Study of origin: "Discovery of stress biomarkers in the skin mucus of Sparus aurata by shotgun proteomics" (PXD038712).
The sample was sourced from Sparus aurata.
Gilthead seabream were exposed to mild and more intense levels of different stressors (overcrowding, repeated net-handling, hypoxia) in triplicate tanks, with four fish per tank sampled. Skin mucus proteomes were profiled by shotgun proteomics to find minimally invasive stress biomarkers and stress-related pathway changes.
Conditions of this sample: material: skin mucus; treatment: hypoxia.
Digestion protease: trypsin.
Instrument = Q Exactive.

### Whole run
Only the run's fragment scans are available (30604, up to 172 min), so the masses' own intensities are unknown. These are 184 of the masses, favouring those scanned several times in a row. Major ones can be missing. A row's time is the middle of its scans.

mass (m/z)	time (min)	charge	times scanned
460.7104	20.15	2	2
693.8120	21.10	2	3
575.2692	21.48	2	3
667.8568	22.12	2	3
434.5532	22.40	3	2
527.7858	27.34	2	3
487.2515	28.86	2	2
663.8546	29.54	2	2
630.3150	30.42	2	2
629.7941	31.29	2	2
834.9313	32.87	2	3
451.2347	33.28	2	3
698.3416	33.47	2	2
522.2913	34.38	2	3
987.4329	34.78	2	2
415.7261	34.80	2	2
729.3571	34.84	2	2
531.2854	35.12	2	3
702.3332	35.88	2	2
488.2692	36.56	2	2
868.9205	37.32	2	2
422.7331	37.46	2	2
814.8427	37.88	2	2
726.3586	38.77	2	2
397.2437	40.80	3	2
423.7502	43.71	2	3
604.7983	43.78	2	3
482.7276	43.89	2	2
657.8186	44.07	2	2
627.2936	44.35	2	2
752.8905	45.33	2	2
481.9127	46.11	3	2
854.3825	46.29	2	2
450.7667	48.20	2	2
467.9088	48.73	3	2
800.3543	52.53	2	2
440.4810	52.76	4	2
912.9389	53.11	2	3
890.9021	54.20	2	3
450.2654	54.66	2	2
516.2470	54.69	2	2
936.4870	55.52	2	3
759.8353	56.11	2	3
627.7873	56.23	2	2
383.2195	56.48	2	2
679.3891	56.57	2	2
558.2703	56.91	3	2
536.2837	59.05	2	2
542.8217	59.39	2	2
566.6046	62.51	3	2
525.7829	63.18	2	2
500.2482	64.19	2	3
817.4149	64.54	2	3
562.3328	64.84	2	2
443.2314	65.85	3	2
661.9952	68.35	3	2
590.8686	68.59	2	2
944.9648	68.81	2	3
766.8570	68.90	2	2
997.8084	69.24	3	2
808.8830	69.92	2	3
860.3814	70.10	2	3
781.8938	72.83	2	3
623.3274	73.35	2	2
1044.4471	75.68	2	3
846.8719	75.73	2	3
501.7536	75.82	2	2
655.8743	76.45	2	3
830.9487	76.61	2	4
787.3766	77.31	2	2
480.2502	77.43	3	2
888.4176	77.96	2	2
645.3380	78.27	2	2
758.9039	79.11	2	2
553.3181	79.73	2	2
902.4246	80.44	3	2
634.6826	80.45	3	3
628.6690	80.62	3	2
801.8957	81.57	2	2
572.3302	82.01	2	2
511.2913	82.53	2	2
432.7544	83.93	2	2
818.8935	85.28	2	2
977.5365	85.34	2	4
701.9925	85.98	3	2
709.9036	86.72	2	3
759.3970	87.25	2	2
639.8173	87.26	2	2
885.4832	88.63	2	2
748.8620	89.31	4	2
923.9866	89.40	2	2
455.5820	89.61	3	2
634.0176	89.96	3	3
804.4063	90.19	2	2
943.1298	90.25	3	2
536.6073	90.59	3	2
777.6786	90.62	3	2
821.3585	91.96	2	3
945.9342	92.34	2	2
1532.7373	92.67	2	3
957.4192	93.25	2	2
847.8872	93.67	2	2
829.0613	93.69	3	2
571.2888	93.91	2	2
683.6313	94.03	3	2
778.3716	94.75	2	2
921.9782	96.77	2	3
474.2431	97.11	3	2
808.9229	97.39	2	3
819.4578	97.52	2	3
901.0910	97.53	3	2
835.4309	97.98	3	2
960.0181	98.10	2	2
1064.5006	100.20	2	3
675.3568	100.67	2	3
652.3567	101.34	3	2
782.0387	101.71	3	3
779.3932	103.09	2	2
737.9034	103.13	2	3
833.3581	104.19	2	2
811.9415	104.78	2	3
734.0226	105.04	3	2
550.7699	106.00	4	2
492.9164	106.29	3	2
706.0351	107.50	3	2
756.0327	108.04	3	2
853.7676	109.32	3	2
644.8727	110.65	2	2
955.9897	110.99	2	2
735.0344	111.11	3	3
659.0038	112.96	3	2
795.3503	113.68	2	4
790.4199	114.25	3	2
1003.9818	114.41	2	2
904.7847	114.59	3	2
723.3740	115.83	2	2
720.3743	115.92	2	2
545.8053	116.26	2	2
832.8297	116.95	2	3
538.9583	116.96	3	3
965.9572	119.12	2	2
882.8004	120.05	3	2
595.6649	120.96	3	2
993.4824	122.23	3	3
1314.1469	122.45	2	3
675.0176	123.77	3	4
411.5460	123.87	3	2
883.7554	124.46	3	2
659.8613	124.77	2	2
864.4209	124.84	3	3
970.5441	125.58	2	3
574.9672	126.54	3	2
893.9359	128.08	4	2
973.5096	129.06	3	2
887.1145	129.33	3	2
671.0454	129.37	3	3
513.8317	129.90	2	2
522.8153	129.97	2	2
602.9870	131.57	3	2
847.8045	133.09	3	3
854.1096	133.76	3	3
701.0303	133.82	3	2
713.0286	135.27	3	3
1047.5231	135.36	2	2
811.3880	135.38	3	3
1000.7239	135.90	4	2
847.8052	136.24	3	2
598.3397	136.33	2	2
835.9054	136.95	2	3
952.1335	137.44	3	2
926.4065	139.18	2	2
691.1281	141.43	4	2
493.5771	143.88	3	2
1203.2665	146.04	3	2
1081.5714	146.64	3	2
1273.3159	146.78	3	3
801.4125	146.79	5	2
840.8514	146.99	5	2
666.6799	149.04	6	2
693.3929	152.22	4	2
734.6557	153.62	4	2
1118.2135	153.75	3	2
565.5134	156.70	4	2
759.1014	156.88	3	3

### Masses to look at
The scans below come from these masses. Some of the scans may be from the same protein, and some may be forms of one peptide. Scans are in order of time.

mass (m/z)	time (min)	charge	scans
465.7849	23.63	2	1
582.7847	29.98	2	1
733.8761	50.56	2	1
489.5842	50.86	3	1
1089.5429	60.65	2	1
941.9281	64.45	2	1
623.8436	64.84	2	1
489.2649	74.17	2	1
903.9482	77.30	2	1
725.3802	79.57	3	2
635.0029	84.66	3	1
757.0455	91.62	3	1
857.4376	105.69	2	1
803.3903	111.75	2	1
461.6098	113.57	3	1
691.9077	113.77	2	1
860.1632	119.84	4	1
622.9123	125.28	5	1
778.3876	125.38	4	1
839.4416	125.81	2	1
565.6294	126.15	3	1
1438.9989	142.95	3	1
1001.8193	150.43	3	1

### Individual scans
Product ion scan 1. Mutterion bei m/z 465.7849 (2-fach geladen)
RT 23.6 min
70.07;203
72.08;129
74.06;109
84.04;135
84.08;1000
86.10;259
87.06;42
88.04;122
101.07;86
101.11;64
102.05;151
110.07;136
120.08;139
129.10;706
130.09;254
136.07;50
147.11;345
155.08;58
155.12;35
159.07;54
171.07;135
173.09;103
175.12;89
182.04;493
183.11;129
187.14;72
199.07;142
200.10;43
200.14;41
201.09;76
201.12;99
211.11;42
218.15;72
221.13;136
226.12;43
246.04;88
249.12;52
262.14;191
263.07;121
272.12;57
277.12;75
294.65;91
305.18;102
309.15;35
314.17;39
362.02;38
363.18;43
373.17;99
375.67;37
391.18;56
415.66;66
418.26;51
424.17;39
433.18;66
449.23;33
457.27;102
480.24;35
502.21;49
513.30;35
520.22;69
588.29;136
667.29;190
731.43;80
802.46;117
Ion assignments:
147.11,y1
218.15,y2
305.18,y3
418.26,y4
731.43,y7
802.46,y8
200.14,b2
513.30,b5
129.10,y1-H2O
130.09,y1-NH3
201.12,y2-NH3
183.11,b2-NH3
101.11,a1
457.27,p-NH3²⁺
272.12,internal-AEA
314.17,internal-EAI
84.04,imm(E-H2O)
84.08,imm(K-NH3)
86.10,imm(L/I)
102.05,imm(E)
Candidate: KAEAIISAK - secure, 99%
From: Aspartate aminotransferase (GOT2, A0A671UCE4)

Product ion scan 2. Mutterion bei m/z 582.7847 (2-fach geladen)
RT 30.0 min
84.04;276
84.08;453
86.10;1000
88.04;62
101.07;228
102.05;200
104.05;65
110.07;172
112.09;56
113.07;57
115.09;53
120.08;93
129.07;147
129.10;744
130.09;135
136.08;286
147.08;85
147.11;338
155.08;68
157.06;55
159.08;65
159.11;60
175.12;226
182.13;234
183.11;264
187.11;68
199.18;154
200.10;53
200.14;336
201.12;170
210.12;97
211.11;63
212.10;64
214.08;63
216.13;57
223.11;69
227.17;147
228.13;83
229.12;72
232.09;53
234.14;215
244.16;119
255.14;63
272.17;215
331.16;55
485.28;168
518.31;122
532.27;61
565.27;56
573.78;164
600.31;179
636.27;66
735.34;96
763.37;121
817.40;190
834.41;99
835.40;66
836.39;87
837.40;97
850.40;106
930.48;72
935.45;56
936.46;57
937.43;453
Ion assignments:
175.12,y1
272.17,y2
485.28,y4
600.31,y5
763.37,y6
850.40,y7
937.43,y8
228.13,b2
255.14,y2-NH3
210.12,b2-H2O
211.11,b2-NH3
101.07,a1
200.14,a2
573.78,p-H2O²⁺
84.04,imm(Q-NH3)
88.04,imm(D)
112.09,imm(R-NH3)
136.08,imm(Y)
Candidate: QVSSYDNVPR - secure, 99%
From: Cell growth-regulating nucleolar protein (LYAR, A0A671UKB7)

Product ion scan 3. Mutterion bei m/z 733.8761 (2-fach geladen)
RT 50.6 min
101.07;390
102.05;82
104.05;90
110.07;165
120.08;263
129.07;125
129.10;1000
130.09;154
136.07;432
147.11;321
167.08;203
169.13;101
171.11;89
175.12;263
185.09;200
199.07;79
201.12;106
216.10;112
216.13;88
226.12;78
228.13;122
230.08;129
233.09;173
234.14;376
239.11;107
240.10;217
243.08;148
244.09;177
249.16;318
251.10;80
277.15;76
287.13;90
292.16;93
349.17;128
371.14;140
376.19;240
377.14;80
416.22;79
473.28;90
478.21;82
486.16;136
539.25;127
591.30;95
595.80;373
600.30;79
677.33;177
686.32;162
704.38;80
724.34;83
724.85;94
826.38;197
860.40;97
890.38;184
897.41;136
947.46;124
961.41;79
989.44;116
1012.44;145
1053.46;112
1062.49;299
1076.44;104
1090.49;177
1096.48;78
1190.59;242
Ion assignments:
147.11,y1
234.14,y2
349.17,y3
478.21,y4
591.30,y5
704.38,y6
947.46,y8
1062.49,y9
1190.59,y10
595.80,y10²⁺
677.33,y11²⁺
277.15,b2
129.10,y1-H2O
130.09,y1-NH3
216.13,y2-H2O
249.16,a2
101.07,imm(Q)
102.05,imm(E)
136.07,imm(Y)
Candidate: LYKDDQLLEDSK - probable, 90%
From: Elongin-B (ELOB, A0A671YSA9)
Likely also present: EMQDAGM(ox)FYSNR/2 at m/z 732.80, with y1 175.12, y3 376.19, y4 539.25, y5 686.32, y7 890.38, y8 961.41, y9 1076.44

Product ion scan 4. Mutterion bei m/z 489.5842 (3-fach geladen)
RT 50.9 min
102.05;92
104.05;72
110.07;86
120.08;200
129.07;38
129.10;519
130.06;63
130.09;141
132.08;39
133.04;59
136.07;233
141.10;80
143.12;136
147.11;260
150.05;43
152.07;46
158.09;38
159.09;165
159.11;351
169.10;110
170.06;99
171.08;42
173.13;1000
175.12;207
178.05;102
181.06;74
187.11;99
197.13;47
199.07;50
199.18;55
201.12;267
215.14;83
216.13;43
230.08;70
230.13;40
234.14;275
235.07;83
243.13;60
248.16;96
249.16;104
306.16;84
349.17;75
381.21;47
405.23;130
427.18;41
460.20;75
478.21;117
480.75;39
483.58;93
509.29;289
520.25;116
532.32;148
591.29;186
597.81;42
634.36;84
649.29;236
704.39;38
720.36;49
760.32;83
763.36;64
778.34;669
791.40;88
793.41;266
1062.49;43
Same neutral mass as scan 3, at another charge and at about the same time. The peaks in common include scan 3's y1, y2, y3, y4, y5, y6 and y9.
Ion assignments:
147.11,y1
234.14,y2
349.17,y3
478.21,y4
591.29,y5
704.39,y6
1062.49,y9
763.36,b6
129.10,y1-H2O
130.09,y1-NH3
216.13,y2-H2O
460.20,y4-H2O
249.16,a2
483.58,p-H2O³⁺
102.05,imm(E)
136.07,imm(Y)
Candidate: LYKDDQLLEDSK - secure, 99%
From: Elongin-B (ELOB, A0A671YSA9)

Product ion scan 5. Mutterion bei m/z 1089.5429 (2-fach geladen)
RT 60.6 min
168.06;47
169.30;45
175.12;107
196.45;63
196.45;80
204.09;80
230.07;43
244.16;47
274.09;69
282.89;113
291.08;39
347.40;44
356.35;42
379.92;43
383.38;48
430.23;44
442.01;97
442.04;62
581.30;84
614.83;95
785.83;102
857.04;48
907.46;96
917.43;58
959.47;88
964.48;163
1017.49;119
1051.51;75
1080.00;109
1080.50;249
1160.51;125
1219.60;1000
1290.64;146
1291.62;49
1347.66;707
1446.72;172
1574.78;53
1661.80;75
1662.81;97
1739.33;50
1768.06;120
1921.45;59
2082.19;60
Ion assignments:
175.12,y1
581.30,y5
907.46,y9
964.48,y10
1051.51,y11
1219.60,y13
1290.64,y14
1347.66,y15
1446.72,y16
1574.78,y17
1661.80,y18
430.23,b4
959.47,b10
1662.81,y18 13C
Candidate: LSTQSSQVGAPASGPASAGTFTR - secure, 99%
From: chitinase (LOC115585718, A0A671UV04)

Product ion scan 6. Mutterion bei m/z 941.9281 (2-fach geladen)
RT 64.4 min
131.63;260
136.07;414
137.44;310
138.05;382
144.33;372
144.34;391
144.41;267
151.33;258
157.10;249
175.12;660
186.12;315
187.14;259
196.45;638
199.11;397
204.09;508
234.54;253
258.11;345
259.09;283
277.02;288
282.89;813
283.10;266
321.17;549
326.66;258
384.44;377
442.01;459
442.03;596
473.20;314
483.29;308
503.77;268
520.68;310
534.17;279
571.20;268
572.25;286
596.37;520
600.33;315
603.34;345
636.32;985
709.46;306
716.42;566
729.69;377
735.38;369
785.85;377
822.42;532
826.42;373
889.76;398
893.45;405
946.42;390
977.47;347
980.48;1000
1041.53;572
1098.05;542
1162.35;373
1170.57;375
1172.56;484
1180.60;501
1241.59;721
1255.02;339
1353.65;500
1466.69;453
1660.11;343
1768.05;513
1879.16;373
Ion assignments:
321.17,y3
636.32,y6
735.38,y7
822.42,y8
893.45,y9
980.48,y10
1180.60,y12
1466.69,y15
571.20,b6-NH3
Candidate: ASEENGDSLSASVSDISSK - probable, 90%
From: Cytoskeleton-associated protein 4 (ckap4, A0A671VS35)

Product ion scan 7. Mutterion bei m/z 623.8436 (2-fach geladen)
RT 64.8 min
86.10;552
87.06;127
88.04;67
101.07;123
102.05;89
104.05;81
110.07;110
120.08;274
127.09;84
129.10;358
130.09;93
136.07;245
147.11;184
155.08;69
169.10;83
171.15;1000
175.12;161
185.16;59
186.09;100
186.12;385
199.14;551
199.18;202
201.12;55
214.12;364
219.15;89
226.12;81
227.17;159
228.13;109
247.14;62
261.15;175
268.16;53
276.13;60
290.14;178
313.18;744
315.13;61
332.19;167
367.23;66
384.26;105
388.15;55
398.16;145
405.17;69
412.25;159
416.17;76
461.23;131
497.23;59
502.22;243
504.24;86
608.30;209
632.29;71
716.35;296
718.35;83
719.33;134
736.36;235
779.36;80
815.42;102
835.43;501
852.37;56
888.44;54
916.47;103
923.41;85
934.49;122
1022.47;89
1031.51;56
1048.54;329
Ion assignments:
147.11,y1
261.15,y2
332.19,y3
461.23,y4
608.30,y5
736.36,y6
835.43,y7
934.49,y8
1048.54,y9
199.14,b2
313.18,b3
412.25,b4
129.10,y1-H2O
130.09,y1-NH3
718.35,y6-H2O
719.33,y6-NH3
1031.51,y9-NH3
171.15,a2
384.26,a4
186.09,internal-AN
186.12,internal-VN-CO
214.12,internal-VN
228.13,internal-VQ
276.13,internal-QF
315.13,internal-EAN
405.17,internal-QFE
504.24,internal-VQFE
87.06,imm(N)
101.07,imm(Q)
102.05,imm(E)
120.08,imm(F)
Candidate: VVNVVQFEANK - secure, 99%
From: Glycine--tRNA ligase (GARS1, A0A671WEN4)

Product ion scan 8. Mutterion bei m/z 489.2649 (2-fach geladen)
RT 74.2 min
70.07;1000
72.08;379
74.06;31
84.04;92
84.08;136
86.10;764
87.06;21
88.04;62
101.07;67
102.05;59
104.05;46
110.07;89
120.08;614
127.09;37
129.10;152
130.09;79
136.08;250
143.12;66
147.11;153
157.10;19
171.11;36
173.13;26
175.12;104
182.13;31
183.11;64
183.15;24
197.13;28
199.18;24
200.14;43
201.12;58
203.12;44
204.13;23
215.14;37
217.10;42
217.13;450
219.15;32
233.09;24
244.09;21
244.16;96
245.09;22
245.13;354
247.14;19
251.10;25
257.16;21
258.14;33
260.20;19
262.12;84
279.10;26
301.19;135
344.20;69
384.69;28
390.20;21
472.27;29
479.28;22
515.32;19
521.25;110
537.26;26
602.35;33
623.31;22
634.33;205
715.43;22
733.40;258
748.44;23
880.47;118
Ion assignments:
175.12,y1
521.25,y4
634.33,y5
733.40,y6
880.47,y7
245.13,b2
344.20,b3
257.16,y2-NH3
217.13,a2
173.13,internal-LS-CO
183.11,internal-LS-H2O
201.12,internal-LS
219.15,internal-FV-CO
247.14,internal-FV
70.07,imm(P)
72.08,imm(V)
86.10,imm(L/I)
120.08,imm(F)
Candidate: PFVLSC(cam)VR - secure, 98%
From: Aspartate aminotransferase (GOT2, A0A671UCE4)

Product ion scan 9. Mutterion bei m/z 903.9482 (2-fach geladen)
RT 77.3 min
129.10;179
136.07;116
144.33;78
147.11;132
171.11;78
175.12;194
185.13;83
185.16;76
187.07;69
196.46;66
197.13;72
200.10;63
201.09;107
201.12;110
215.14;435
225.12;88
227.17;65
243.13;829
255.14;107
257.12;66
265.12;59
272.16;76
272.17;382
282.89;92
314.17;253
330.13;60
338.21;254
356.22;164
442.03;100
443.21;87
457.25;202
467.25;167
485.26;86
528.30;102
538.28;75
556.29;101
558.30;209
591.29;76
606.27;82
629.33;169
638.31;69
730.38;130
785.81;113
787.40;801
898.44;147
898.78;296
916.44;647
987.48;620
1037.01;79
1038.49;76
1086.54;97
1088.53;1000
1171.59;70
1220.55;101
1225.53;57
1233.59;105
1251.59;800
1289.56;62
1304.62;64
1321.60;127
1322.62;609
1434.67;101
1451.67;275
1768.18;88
Ion assignments:
175.12,y1
272.17,y2
457.25,y4
558.30,y5
629.33,y6
730.38,y7
787.40,y8
916.44,y9
987.48,y10
1088.53,y11
1251.59,y12
1322.62,y13
1451.67,y14
243.13,b2
356.22,b3
485.26,b4
556.29,b5
255.14,y2-NH3
1233.59,y12-H2O
1304.62,y13-H2O
225.12,b2-H2O
338.21,b3-H2O
467.25,b4-H2O
538.28,b5-H2O
215.14,a2
528.30,a5
187.07,internal-EG
201.09,internal-EA
227.17,internal-LL
265.12,internal-YT
314.17,internal-LEA
136.07,imm(Y)
Candidate: ELLEAYTAEGTATGQPR - secure, 99%
From: chitinase (LOC115585718, A0A671UV04)

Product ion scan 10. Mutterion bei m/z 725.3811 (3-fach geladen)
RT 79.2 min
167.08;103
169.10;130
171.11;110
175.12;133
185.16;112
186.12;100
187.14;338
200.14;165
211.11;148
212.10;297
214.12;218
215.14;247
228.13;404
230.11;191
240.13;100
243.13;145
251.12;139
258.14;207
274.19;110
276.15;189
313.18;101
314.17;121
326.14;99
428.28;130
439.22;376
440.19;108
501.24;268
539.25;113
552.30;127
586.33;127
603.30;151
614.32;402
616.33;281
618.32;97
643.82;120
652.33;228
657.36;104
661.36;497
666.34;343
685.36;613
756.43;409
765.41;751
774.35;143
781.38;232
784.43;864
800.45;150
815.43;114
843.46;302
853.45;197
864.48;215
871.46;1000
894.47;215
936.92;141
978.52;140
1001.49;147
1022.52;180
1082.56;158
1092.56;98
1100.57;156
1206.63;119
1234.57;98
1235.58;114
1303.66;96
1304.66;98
Ion assignments:
276.15,y2
439.22,y3
552.30,y4
666.34,y5
765.41,y6
864.48,y7
978.52,y8
1092.56,y9
1303.66,y11
652.33,y11²⁺
501.24,b4
251.12,b4²⁺
614.32,b5
685.36,b6
784.43,b7
871.46,b8
1082.56,b10
258.14,y2-H2O
211.11,y3-H2O²⁺
643.82,y11-NH3²⁺
853.45,b8-H2O
586.33,a5
657.36,a6
756.43,a7
843.46,a8
171.11,internal-AV
186.12,internal-NV-CO
200.14,internal-NI-CO
212.10,internal-PN
214.12,internal-NV
228.13,internal-NI
230.11,internal-TQ
313.18,internal-QIA
326.14,internal-PNN
440.19,internal-PNNN
539.25,internal-PNNNV
1304.66,y11 13C
Candidate: DRTQIAVSPNNNVVNIYEK - secure, 99%
From: Actin-related protein 2/3 complex subunit (zgc:86896, A0A671UDP1)

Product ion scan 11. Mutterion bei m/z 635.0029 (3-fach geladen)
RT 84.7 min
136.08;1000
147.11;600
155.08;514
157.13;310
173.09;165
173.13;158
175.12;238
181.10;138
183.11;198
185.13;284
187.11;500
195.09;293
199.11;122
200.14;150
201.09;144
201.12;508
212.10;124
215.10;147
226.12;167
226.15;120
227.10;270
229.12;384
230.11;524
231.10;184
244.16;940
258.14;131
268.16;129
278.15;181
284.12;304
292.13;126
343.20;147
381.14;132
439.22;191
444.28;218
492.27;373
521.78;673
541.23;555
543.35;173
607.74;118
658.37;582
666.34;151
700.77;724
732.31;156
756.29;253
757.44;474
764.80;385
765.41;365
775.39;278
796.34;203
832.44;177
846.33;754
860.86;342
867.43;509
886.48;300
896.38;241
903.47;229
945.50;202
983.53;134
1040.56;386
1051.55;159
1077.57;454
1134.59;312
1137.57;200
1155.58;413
Relative to scan 10, the neutral mass is about 271.13 Da lighter. The peaks in common include scan 10's y3, y5 and y6. Moved by the same mass: that scan's b5 to 343.20 (b3 here).
Ion assignments:
147.11,y1
439.22,y3
666.34,y5
765.41,y6
230.11,b2
343.20,b3
258.14,y2-H2O
212.10,b2-H2O
136.08,imm(Y)
Candidate: TQIAVSPNNNVVNIYEK - probable, 90%
From: Actin-related protein 2/3 complex subunit (zgc:86896, A0A671UDP1)

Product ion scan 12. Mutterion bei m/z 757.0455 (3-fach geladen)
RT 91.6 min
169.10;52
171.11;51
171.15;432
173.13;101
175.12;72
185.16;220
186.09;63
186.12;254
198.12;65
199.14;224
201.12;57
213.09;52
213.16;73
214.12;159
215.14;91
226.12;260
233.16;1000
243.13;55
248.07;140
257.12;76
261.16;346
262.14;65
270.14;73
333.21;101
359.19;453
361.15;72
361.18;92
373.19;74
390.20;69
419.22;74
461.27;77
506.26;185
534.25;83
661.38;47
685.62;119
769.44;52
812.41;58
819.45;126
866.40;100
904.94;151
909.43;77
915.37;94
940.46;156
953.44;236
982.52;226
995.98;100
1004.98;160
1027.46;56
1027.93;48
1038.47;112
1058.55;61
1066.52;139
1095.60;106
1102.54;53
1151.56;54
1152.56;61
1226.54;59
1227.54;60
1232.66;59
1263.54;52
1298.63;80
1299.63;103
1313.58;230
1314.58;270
Ion assignments:
333.21,y3
461.27,y4
661.38,y6
819.45,y8
982.52,y9
1095.60,y10
1232.66,y11
812.41,y14²⁺
940.46,y17²⁺
1004.98,y18²⁺
261.16,b2
390.20,b3
995.98,y18-H2O²⁺
233.16,a2
257.12,internal-AGQ
359.19,internal-GTSI
Candidate: FIEAGQYNNHLYGTSIQSVK - secure, 99%
From: Disks large homolog 1 (LOC115590749, A0A671YPS3)

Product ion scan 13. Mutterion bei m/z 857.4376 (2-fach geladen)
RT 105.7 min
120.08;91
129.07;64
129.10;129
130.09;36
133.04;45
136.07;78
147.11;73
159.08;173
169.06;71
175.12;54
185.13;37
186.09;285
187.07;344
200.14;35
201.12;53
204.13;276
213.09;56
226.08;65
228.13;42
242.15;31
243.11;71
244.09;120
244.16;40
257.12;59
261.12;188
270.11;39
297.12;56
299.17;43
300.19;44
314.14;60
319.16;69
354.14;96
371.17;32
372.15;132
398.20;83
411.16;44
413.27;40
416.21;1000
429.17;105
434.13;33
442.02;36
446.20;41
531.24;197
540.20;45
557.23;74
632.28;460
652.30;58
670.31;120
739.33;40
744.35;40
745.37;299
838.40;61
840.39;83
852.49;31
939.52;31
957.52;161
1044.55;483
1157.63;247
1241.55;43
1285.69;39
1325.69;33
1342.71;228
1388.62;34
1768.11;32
Ion assignments:
147.11,y1
204.13,y2
319.16,y3
416.21,y4
531.24,y5
632.28,y6
745.37,y7
957.52,y9
1044.55,y10
1157.63,y11
1285.69,y12
1342.71,y13
187.07,b2
244.09,b3
372.15,b4
429.17,b5
557.23,b6
670.31,b7
129.10,y1-H2O
130.09,y1-NH3
398.20,y4-H2O
1325.69,y13-NH3
169.06,b2-H2O
226.08,b3-H2O
354.14,b4-H2O
411.16,b5-H2O
540.20,b6-NH3
652.30,b7-H2O
739.33,b8-H2O
838.40,b9-H2O
159.08,a2
129.07,internal-AG
186.09,internal-GQ
201.12,internal-LS
213.09,internal-DP
242.15,internal-QL
243.11,internal-GQG
257.12,internal-AGQ
270.11,internal-PDG
299.17,internal-GQL
300.19,internal-LSV
314.14,internal-QGQ
371.17,internal-GQGQ
413.27,internal-LSVL
Candidate: DAGQGQLSVLITDPDGK - probable, 90%

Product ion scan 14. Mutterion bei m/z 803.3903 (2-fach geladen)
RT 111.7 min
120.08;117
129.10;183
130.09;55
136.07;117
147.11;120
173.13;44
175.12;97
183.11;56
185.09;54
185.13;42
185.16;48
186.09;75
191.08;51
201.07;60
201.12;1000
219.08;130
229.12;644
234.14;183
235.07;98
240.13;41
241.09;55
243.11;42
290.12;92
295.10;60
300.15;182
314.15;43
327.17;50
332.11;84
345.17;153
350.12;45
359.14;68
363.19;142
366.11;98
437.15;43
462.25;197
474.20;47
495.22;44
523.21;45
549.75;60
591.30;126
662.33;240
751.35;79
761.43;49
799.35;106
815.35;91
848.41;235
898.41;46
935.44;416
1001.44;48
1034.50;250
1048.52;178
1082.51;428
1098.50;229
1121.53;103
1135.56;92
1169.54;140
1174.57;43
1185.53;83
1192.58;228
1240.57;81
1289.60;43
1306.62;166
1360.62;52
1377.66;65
Ion assignments:
147.11,y1
234.14,y2
363.19,y3
462.25,y4
591.30,y5
662.33,y6
848.41,y7
935.44,y8
1048.52,y9
1135.56,y10
1192.58,y11
1306.62,y12
1377.66,y13
229.12,b2
300.15,b3
129.10,y1-H2O
130.09,y1-NH3
345.17,y3-H2O
1174.57,y11-H2O
1289.60,y12-NH3
1360.62,y13-NH3
201.12,a2
185.13,internal-LA
186.09,internal-AN
243.11,internal-ANG
474.20,internal-SWAE
Candidate: DLANGSLSWAEVESK - secure, 99%
From: Glycine--tRNA ligase (GARS1, A0A671WEN4)
Likely also present: MSM(ox)ASPSVGSMFMAR/2 at m/z 803.35, with y1 175.12, b2 219.08, b3 366.11, b4 437.15, y7 799.35, y10 1082.51, y11 1169.54, y12 1240.57

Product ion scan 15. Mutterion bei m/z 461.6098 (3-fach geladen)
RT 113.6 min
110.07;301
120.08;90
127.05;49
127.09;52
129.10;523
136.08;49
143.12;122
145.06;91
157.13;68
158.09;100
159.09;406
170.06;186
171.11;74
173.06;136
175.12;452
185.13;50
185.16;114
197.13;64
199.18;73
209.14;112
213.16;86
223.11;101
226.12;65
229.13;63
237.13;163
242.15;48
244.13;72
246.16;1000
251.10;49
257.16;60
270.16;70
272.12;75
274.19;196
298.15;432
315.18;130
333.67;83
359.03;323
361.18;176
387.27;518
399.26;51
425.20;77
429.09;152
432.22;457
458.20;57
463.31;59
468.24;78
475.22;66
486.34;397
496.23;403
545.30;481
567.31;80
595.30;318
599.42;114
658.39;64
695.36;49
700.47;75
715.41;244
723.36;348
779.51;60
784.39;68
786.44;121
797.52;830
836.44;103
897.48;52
Ion assignments:
175.12,y1
274.19,y2
387.27,y3
486.34,y4
599.42,y5
700.47,y6
797.52,y7
399.26,y7²⁺
463.31,y8²⁺
173.06,b2
272.12,b3
458.20,b4
784.39,b7
897.48,b8
158.09,y1-NH3
257.16,y2-NH3
779.51,y7-H2O
145.06,a2
244.13,a3
159.09,imm(W)
Candidate: DGVWKPTLVLVR - secure, 99%
From: Actin-related protein 2/3 complex subunit (zgc:86896, A0A671UDP1)
Likely also present: HVGMAVAGLLADAR/3 at m/z 460.92, with b2 237.13, y2 246.16, y3 361.18, b4 425.20, y4 432.22, b5 496.23, y5 545.30, b6 595.30, y6 658.39, y7 715.41, b8 723.36, y8 786.44, b9 836.44

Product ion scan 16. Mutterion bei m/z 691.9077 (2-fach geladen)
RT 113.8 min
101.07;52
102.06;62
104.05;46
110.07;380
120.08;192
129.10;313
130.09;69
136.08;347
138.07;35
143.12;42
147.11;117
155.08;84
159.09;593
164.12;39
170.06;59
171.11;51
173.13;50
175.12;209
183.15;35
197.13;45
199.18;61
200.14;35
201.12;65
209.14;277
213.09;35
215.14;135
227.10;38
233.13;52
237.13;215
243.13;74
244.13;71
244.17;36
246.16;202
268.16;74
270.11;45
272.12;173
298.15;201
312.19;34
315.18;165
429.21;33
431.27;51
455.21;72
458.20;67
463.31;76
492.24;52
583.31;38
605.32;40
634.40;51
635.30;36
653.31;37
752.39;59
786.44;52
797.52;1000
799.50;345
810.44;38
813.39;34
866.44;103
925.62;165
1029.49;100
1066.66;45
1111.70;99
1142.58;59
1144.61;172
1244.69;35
The same neutral mass as scan 15, at another charge and at about the same time. The peaks in common include scan 15's b3, b4, y1, y7 and y8²⁺.
Ion assignments:
175.12,y1
797.52,y7
925.62,y8
463.31,y8²⁺
1111.70,y9
634.40,y11²⁺
272.12,b3
458.20,b4
244.13,a3
312.19,internal-PTL
159.09,imm(W)
Candidate: DGVWKPTLVLVR - probable, 90%
From: Actin-related protein 2/3 complex subunit (zgc:86896, A0A671UDP1)
Likely also present: EILYNFISTER/2 at m/z 692.86, with b2 243.13, y4 492.24, y5 605.32, y6 752.39, y7 866.44, y8 1029.49, y9 1142.58

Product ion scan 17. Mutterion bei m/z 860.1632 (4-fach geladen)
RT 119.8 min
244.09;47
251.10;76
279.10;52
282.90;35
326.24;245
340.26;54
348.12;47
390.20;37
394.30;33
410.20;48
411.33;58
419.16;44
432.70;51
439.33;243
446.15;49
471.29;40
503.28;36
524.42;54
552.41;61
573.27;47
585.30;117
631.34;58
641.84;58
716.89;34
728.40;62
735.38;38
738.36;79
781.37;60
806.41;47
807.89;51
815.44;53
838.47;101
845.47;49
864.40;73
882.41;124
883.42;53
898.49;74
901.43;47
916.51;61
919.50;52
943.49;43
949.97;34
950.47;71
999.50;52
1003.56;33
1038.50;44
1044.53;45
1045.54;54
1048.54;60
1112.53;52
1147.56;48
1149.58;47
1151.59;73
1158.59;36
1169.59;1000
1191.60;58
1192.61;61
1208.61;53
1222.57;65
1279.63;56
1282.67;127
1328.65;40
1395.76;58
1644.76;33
Ion assignments:
390.20,y3
503.28,y4
1044.53,y9
1191.60,y10
1328.65,y11
807.89,y14²⁺
949.97,y17²⁺
999.50,y18²⁺
781.37,b7
882.41,b8
1112.53,y20-NH3²⁺
864.40,b8-H2O
432.70,b8-H2O²⁺
950.47,y17²⁺ 13C
1045.54,y9 13C
1192.61,y10 13C
Candidate: VMHELGNTLSDQDVNAVASQHFDAQQVLENK - probable, 90%
From: FERRY endosomal RAB5 effector complex subunit 3 (FERRY3, A0A671URY9)
Likely also present: LLVLLPEQSPGTLANR/2 at m/z 861.00, with b3 326.24, b4 439.33, b5 552.41, y7 728.40, y8 815.44, y9 943.49, y11 1169.59, y12 1282.67, y13 1395.76

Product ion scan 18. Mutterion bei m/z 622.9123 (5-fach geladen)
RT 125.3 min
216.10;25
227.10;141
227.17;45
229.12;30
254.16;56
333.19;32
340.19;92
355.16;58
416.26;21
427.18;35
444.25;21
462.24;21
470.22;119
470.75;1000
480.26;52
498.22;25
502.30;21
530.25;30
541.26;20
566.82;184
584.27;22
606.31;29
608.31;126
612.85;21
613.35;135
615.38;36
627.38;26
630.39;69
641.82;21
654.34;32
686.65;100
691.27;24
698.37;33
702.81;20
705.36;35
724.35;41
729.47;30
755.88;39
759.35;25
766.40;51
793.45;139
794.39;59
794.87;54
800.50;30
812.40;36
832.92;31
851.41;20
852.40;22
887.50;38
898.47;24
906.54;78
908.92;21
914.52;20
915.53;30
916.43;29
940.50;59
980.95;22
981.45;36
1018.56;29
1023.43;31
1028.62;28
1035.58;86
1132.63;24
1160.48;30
Ion assignments:
333.19,y2
940.50,y7
470.75,y7²⁺
606.31,y10²⁺
705.36,y12²⁺
340.19,b3
654.34,b6
898.47,b8
794.39,b14²⁺
851.41,b15²⁺
724.35,b20³⁺
462.24,y7-NH3²⁺
355.16,internal-PEQ
470.22,internal-PTGVD
480.26,internal-PRPE
541.26,internal-PEQSV
608.31,internal-PRPEQ
Candidate: IPEQSVIMLHAC(cam)AHNPTGVDPRPEQWK - probable, 90%
From: Aspartate aminotransferase (GOT2, A0A671UCE4)
Likely also present: LPEIYTILQR/2 at m/z 623.36, with y3 416.26, y5 630.39, y6 793.45, y7 906.54, y8 1035.58, y9 1132.63

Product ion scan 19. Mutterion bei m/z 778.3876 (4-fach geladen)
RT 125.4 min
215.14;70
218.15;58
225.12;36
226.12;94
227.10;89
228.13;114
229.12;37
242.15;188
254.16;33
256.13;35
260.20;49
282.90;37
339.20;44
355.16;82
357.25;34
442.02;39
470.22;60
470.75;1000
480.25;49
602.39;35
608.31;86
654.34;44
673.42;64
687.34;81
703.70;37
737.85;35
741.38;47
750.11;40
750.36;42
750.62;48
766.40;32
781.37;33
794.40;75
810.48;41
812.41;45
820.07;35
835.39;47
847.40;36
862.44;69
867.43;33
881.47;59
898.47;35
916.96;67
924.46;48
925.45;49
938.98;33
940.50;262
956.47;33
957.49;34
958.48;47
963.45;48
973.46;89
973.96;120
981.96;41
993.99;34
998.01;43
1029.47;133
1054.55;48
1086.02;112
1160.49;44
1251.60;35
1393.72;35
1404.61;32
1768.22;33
Same neutral mass as scan 18, in a different charge state and at about the same time. The peaks in common include that scan's b6, b8, b14²⁺, y7 and y7²⁺.
Ion assignments:
687.34,y5
940.50,y7
470.75,y7²⁺
981.96,y17²⁺
924.46,y24³⁺
750.11,y26⁴⁺
654.34,b6
898.47,b8
794.40,b14²⁺
1086.02,b20²⁺
256.13,internal-PTG
355.16,internal-PEQ
470.22,internal-PTGVD
480.25,internal-PRPE
608.31,internal-PRPEQ
750.36,y26⁴⁺ 13C
750.62,y26⁴⁺ 13C2
Candidate: IPEQSVIMLHAC(cam)AHNPTGVDPRPEQWK - probable, 90%
From: Aspartate aminotransferase (GOT2, A0A671UCE4)

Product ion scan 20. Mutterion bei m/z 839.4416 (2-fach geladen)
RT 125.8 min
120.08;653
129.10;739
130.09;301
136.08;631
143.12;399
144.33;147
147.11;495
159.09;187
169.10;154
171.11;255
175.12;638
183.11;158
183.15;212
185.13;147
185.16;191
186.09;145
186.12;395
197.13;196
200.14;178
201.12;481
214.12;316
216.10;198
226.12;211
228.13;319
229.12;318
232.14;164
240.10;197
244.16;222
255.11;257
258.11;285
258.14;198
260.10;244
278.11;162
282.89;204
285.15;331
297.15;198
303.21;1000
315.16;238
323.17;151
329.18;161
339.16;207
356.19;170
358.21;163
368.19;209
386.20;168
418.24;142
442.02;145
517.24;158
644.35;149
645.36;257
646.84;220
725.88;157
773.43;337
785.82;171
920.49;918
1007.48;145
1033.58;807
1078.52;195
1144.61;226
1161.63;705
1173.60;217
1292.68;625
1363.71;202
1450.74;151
Ion assignments:
175.12,y1
303.21,y2
418.24,y3
645.36,y5
773.43,y6
920.49,y7
1033.58,y8
1161.63,y9
1292.68,y10
646.84,y10²⁺
1363.71,y11
1450.74,y12
725.88,y12²⁺
228.13,b3
315.16,b4
386.20,b5
517.24,b6
1144.61,y9-NH3
297.15,b4-H2O
368.19,b5-H2O
200.14,a3
358.21,a5
143.12,internal-GL-CO
171.11,internal-GL
183.11,internal-LS-H2O
201.12,internal-LS
229.12,internal-LD
258.14,internal-GLS
260.10,internal-MQ
329.18,internal-GLSA
356.19,internal-QNL
120.08,imm(F)
Candidate: GGLSAMQLFQNLDKR - secure, 99%
From: Actin-related protein 2/3 complex subunit (zgc:86896, A0A671UDP1)

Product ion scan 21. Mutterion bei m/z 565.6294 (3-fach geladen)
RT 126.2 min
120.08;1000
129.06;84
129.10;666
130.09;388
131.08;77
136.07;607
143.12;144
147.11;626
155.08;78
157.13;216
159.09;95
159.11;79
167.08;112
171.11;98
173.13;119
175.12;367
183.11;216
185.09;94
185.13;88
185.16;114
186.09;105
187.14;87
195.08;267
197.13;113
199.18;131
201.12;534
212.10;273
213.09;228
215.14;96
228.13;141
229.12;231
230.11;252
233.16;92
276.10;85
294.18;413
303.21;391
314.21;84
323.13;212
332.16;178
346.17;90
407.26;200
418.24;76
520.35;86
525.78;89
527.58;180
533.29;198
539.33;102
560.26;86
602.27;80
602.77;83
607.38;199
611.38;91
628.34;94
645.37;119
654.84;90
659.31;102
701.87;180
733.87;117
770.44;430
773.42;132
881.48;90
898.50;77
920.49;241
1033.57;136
Ion assignments:
175.12,y1
303.21,y2
418.24,y3
645.37,y5
773.42,y6
920.49,y7
1033.57,y8
654.84,y10²⁺
733.87,y12²⁺
228.13,b3
628.34,y5-NH3
701.87,y12-CH4SO²⁺
120.08,imm(F)
Candidate: GGLSAM(ox)QLFQNLDKR via the M+1 peak - secure, 99%
From: Actin-related protein 2/3 complex subunit (zgc:86896, A0A671UDP1)

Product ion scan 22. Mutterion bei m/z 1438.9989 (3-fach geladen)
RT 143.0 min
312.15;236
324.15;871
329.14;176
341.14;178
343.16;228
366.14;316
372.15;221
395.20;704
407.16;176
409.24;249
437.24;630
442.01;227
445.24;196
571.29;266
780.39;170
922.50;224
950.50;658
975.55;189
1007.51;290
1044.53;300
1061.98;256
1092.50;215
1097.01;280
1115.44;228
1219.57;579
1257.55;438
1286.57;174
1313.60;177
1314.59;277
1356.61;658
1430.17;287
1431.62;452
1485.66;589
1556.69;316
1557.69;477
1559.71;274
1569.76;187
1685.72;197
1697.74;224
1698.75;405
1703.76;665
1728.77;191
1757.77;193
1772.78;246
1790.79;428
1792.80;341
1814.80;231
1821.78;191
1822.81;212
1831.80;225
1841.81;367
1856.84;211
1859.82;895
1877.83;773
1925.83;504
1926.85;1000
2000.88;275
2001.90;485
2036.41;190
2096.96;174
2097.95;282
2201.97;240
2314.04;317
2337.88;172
Ion assignments:
445.24,y4
1431.62,y14
1559.71,y15
2001.90,y19
1219.57,y23²⁺
343.16,b3
1257.55,b10
1356.61,b11
1485.66,b12
1556.69,b13
1703.76,b14
1790.79,b15
1877.83,b16
2314.04,b20
2096.96,y20-H2O
2097.95,y20-NH3
1772.78,b15-H2O
1859.82,b16-H2O
1926.85,b35-H2O²⁺
312.15,internal-PDV
324.15,internal-PPE
329.14,internal-EQA
341.14,internal-PQD
372.15,internal-NEQ
437.24,internal-PPEL
571.29,internal-PDVMK
1557.69,b13 13C
Candidate: INDEMFEQLHVEAFSSPPELPDVMKPQDSGSTANEQAVQ - probable, 90%
From: Elongin-B (ELOB, A0A671YSA9)

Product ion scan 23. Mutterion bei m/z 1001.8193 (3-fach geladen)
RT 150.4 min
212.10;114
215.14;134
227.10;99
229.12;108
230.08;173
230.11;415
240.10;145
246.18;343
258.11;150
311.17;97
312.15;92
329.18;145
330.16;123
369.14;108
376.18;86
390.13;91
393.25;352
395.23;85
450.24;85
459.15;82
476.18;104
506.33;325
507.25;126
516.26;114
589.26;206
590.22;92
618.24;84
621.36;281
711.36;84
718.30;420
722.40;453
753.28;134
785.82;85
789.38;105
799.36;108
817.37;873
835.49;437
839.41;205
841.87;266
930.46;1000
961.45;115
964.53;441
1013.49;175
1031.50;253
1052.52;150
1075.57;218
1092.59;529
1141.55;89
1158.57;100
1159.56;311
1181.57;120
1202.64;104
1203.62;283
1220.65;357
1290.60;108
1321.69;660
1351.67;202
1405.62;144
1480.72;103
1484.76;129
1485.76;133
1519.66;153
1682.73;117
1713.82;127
Ion assignments:
246.18,y2
393.25,y3
506.33,y4
621.36,y5
722.40,y6
835.49,y7
964.53,y8
1092.59,y9
1220.65,y10
1321.69,y11
1484.76,y12
1713.82,y14
329.18,b3
589.26,b5
718.30,b6
817.37,b7
930.46,b8
1031.50,b9
516.26,b9²⁺
1159.56,b10
1290.60,b11
1405.62,b12
1519.66,b13
1682.73,b14
841.87,b14²⁺
1075.57,y9-NH3
1202.64,y10-H2O
1203.62,y10-NH3
311.17,b3-H2O
312.15,b3-NH3
799.36,b7-H2O
1013.49,b9-H2O
507.25,b9-H2O²⁺
1141.55,b10-H2O
789.38,a7
212.10,internal-TQ-H2O
215.14,internal-IT
229.12,internal-EV
230.08,internal-DN
230.11,internal-TQ
240.10,internal-QE-H2O
258.11,internal-QE
330.16,internal-LTD
376.18,internal-DLF
390.13,internal-EME
476.18,internal-TQMD
1485.76,y12 13C
Candidate: KAEMEEVITQMDNYTQQELTDLFVK - secure, 99%
From: Glycine--tRNA ligase (GARS1, A0A671WEN4)

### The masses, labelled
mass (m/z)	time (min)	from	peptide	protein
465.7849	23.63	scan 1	KAEAIISAK	GOT2
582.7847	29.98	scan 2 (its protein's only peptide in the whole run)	QVSSYDNVPR	LYAR (rests on one peptide)
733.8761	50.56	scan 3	LYKDDQLLEDSK	ELOB
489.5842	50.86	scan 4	LYKDDQLLEDSK	ELOB
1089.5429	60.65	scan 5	LSTQSSQVGAPASGPASAGTFTR	chitinase (A0A671UV04)
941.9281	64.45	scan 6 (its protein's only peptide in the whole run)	ASEENGDSLSASVSDISSK	ckap4 (rests on one peptide)
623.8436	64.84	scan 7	VVNVVQFEANK	GARS1
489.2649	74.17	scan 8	PFVLSC(cam)VR	GOT2
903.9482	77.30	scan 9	ELLEAYTAEGTATGQPR	chitinase (A0A671UV04)
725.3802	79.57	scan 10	DRTQIAVSPNNNVVNIYEK	Actin-related protein 2/3 complex subunit (A0A671UDP1)
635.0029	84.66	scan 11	TQIAVSPNNNVVNIYEK	Actin-related protein 2/3 complex subunit (A0A671UDP1)
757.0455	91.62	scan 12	FIEAGQYNNHLYGTSIQSVK	Disks large homolog 1 (A0A671YPS3)
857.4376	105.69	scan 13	DAGQGQLSVLITDPDGK	-
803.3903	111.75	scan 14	DLANGSLSWAEVESK	GARS1
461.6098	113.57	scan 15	DGVWKPTLVLVR	Actin-related protein 2/3 complex subunit (A0A671UDP1)
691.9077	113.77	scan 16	DGVWKPTLVLVR	Actin-related protein 2/3 complex subunit (A0A671UDP1)
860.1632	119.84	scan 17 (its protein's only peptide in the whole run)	VMHELGNTLSDQDVNAVASQHFDAQQVLENK	FERRY3 (rests on one peptide)
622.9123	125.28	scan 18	IPEQSVIMLHAC(cam)AHNPTGVDPRPEQWK	GOT2
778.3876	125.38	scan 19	IPEQSVIMLHAC(cam)AHNPTGVDPRPEQWK	GOT2
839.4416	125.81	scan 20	GGLSAMQLFQNLDKR	Actin-related protein 2/3 complex subunit (A0A671UDP1)
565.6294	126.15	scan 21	GGLSAM(ox)QLFQNLDKR via the M+1 peak	Actin-related protein 2/3 complex subunit (A0A671UDP1)
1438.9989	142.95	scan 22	INDEMFEQLHVEAFSSPPELPDVMKPQDSGSTANEQAVQ	ELOB
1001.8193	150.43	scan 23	KAEMEEVITQMDNYTQQELTDLFVK	GARS1

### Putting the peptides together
- Scans 1, 8, 18 and 19: 3 peptides of Aspartate aminotransferase (GOT2, A0A671UCE4). These scans cover residues 72-88 and 199-225 of its 428 residues.
- Scans 3, 4 and 22: 2 peptides of Elongin-B (ELOB, A0A671YSA9). These scans cover residues 44-55 and 81-119 of its 119 residues.
- Scans 5 and 9: 2 peptides of chitinase (LOC115585718, A0A671UV04). These scans cover residues 161-177 and 273-295 of its 481 residues.
- Scans 7, 14 and 23: 3 peptides of Glycine--tRNA ligase (GARS1, A0A671WEN4). These scans cover residues 245-269, 500-510 and 717-731 of its 748 residues.
- Scans 10, 11, 15, 16, 20 and 21: 4 peptides of Actin-related protein 2/3 complex subunit (zgc:86896, A0A671UDP1). These scans cover residues 19-37, 83-94 and 293-307 of its 358 residues.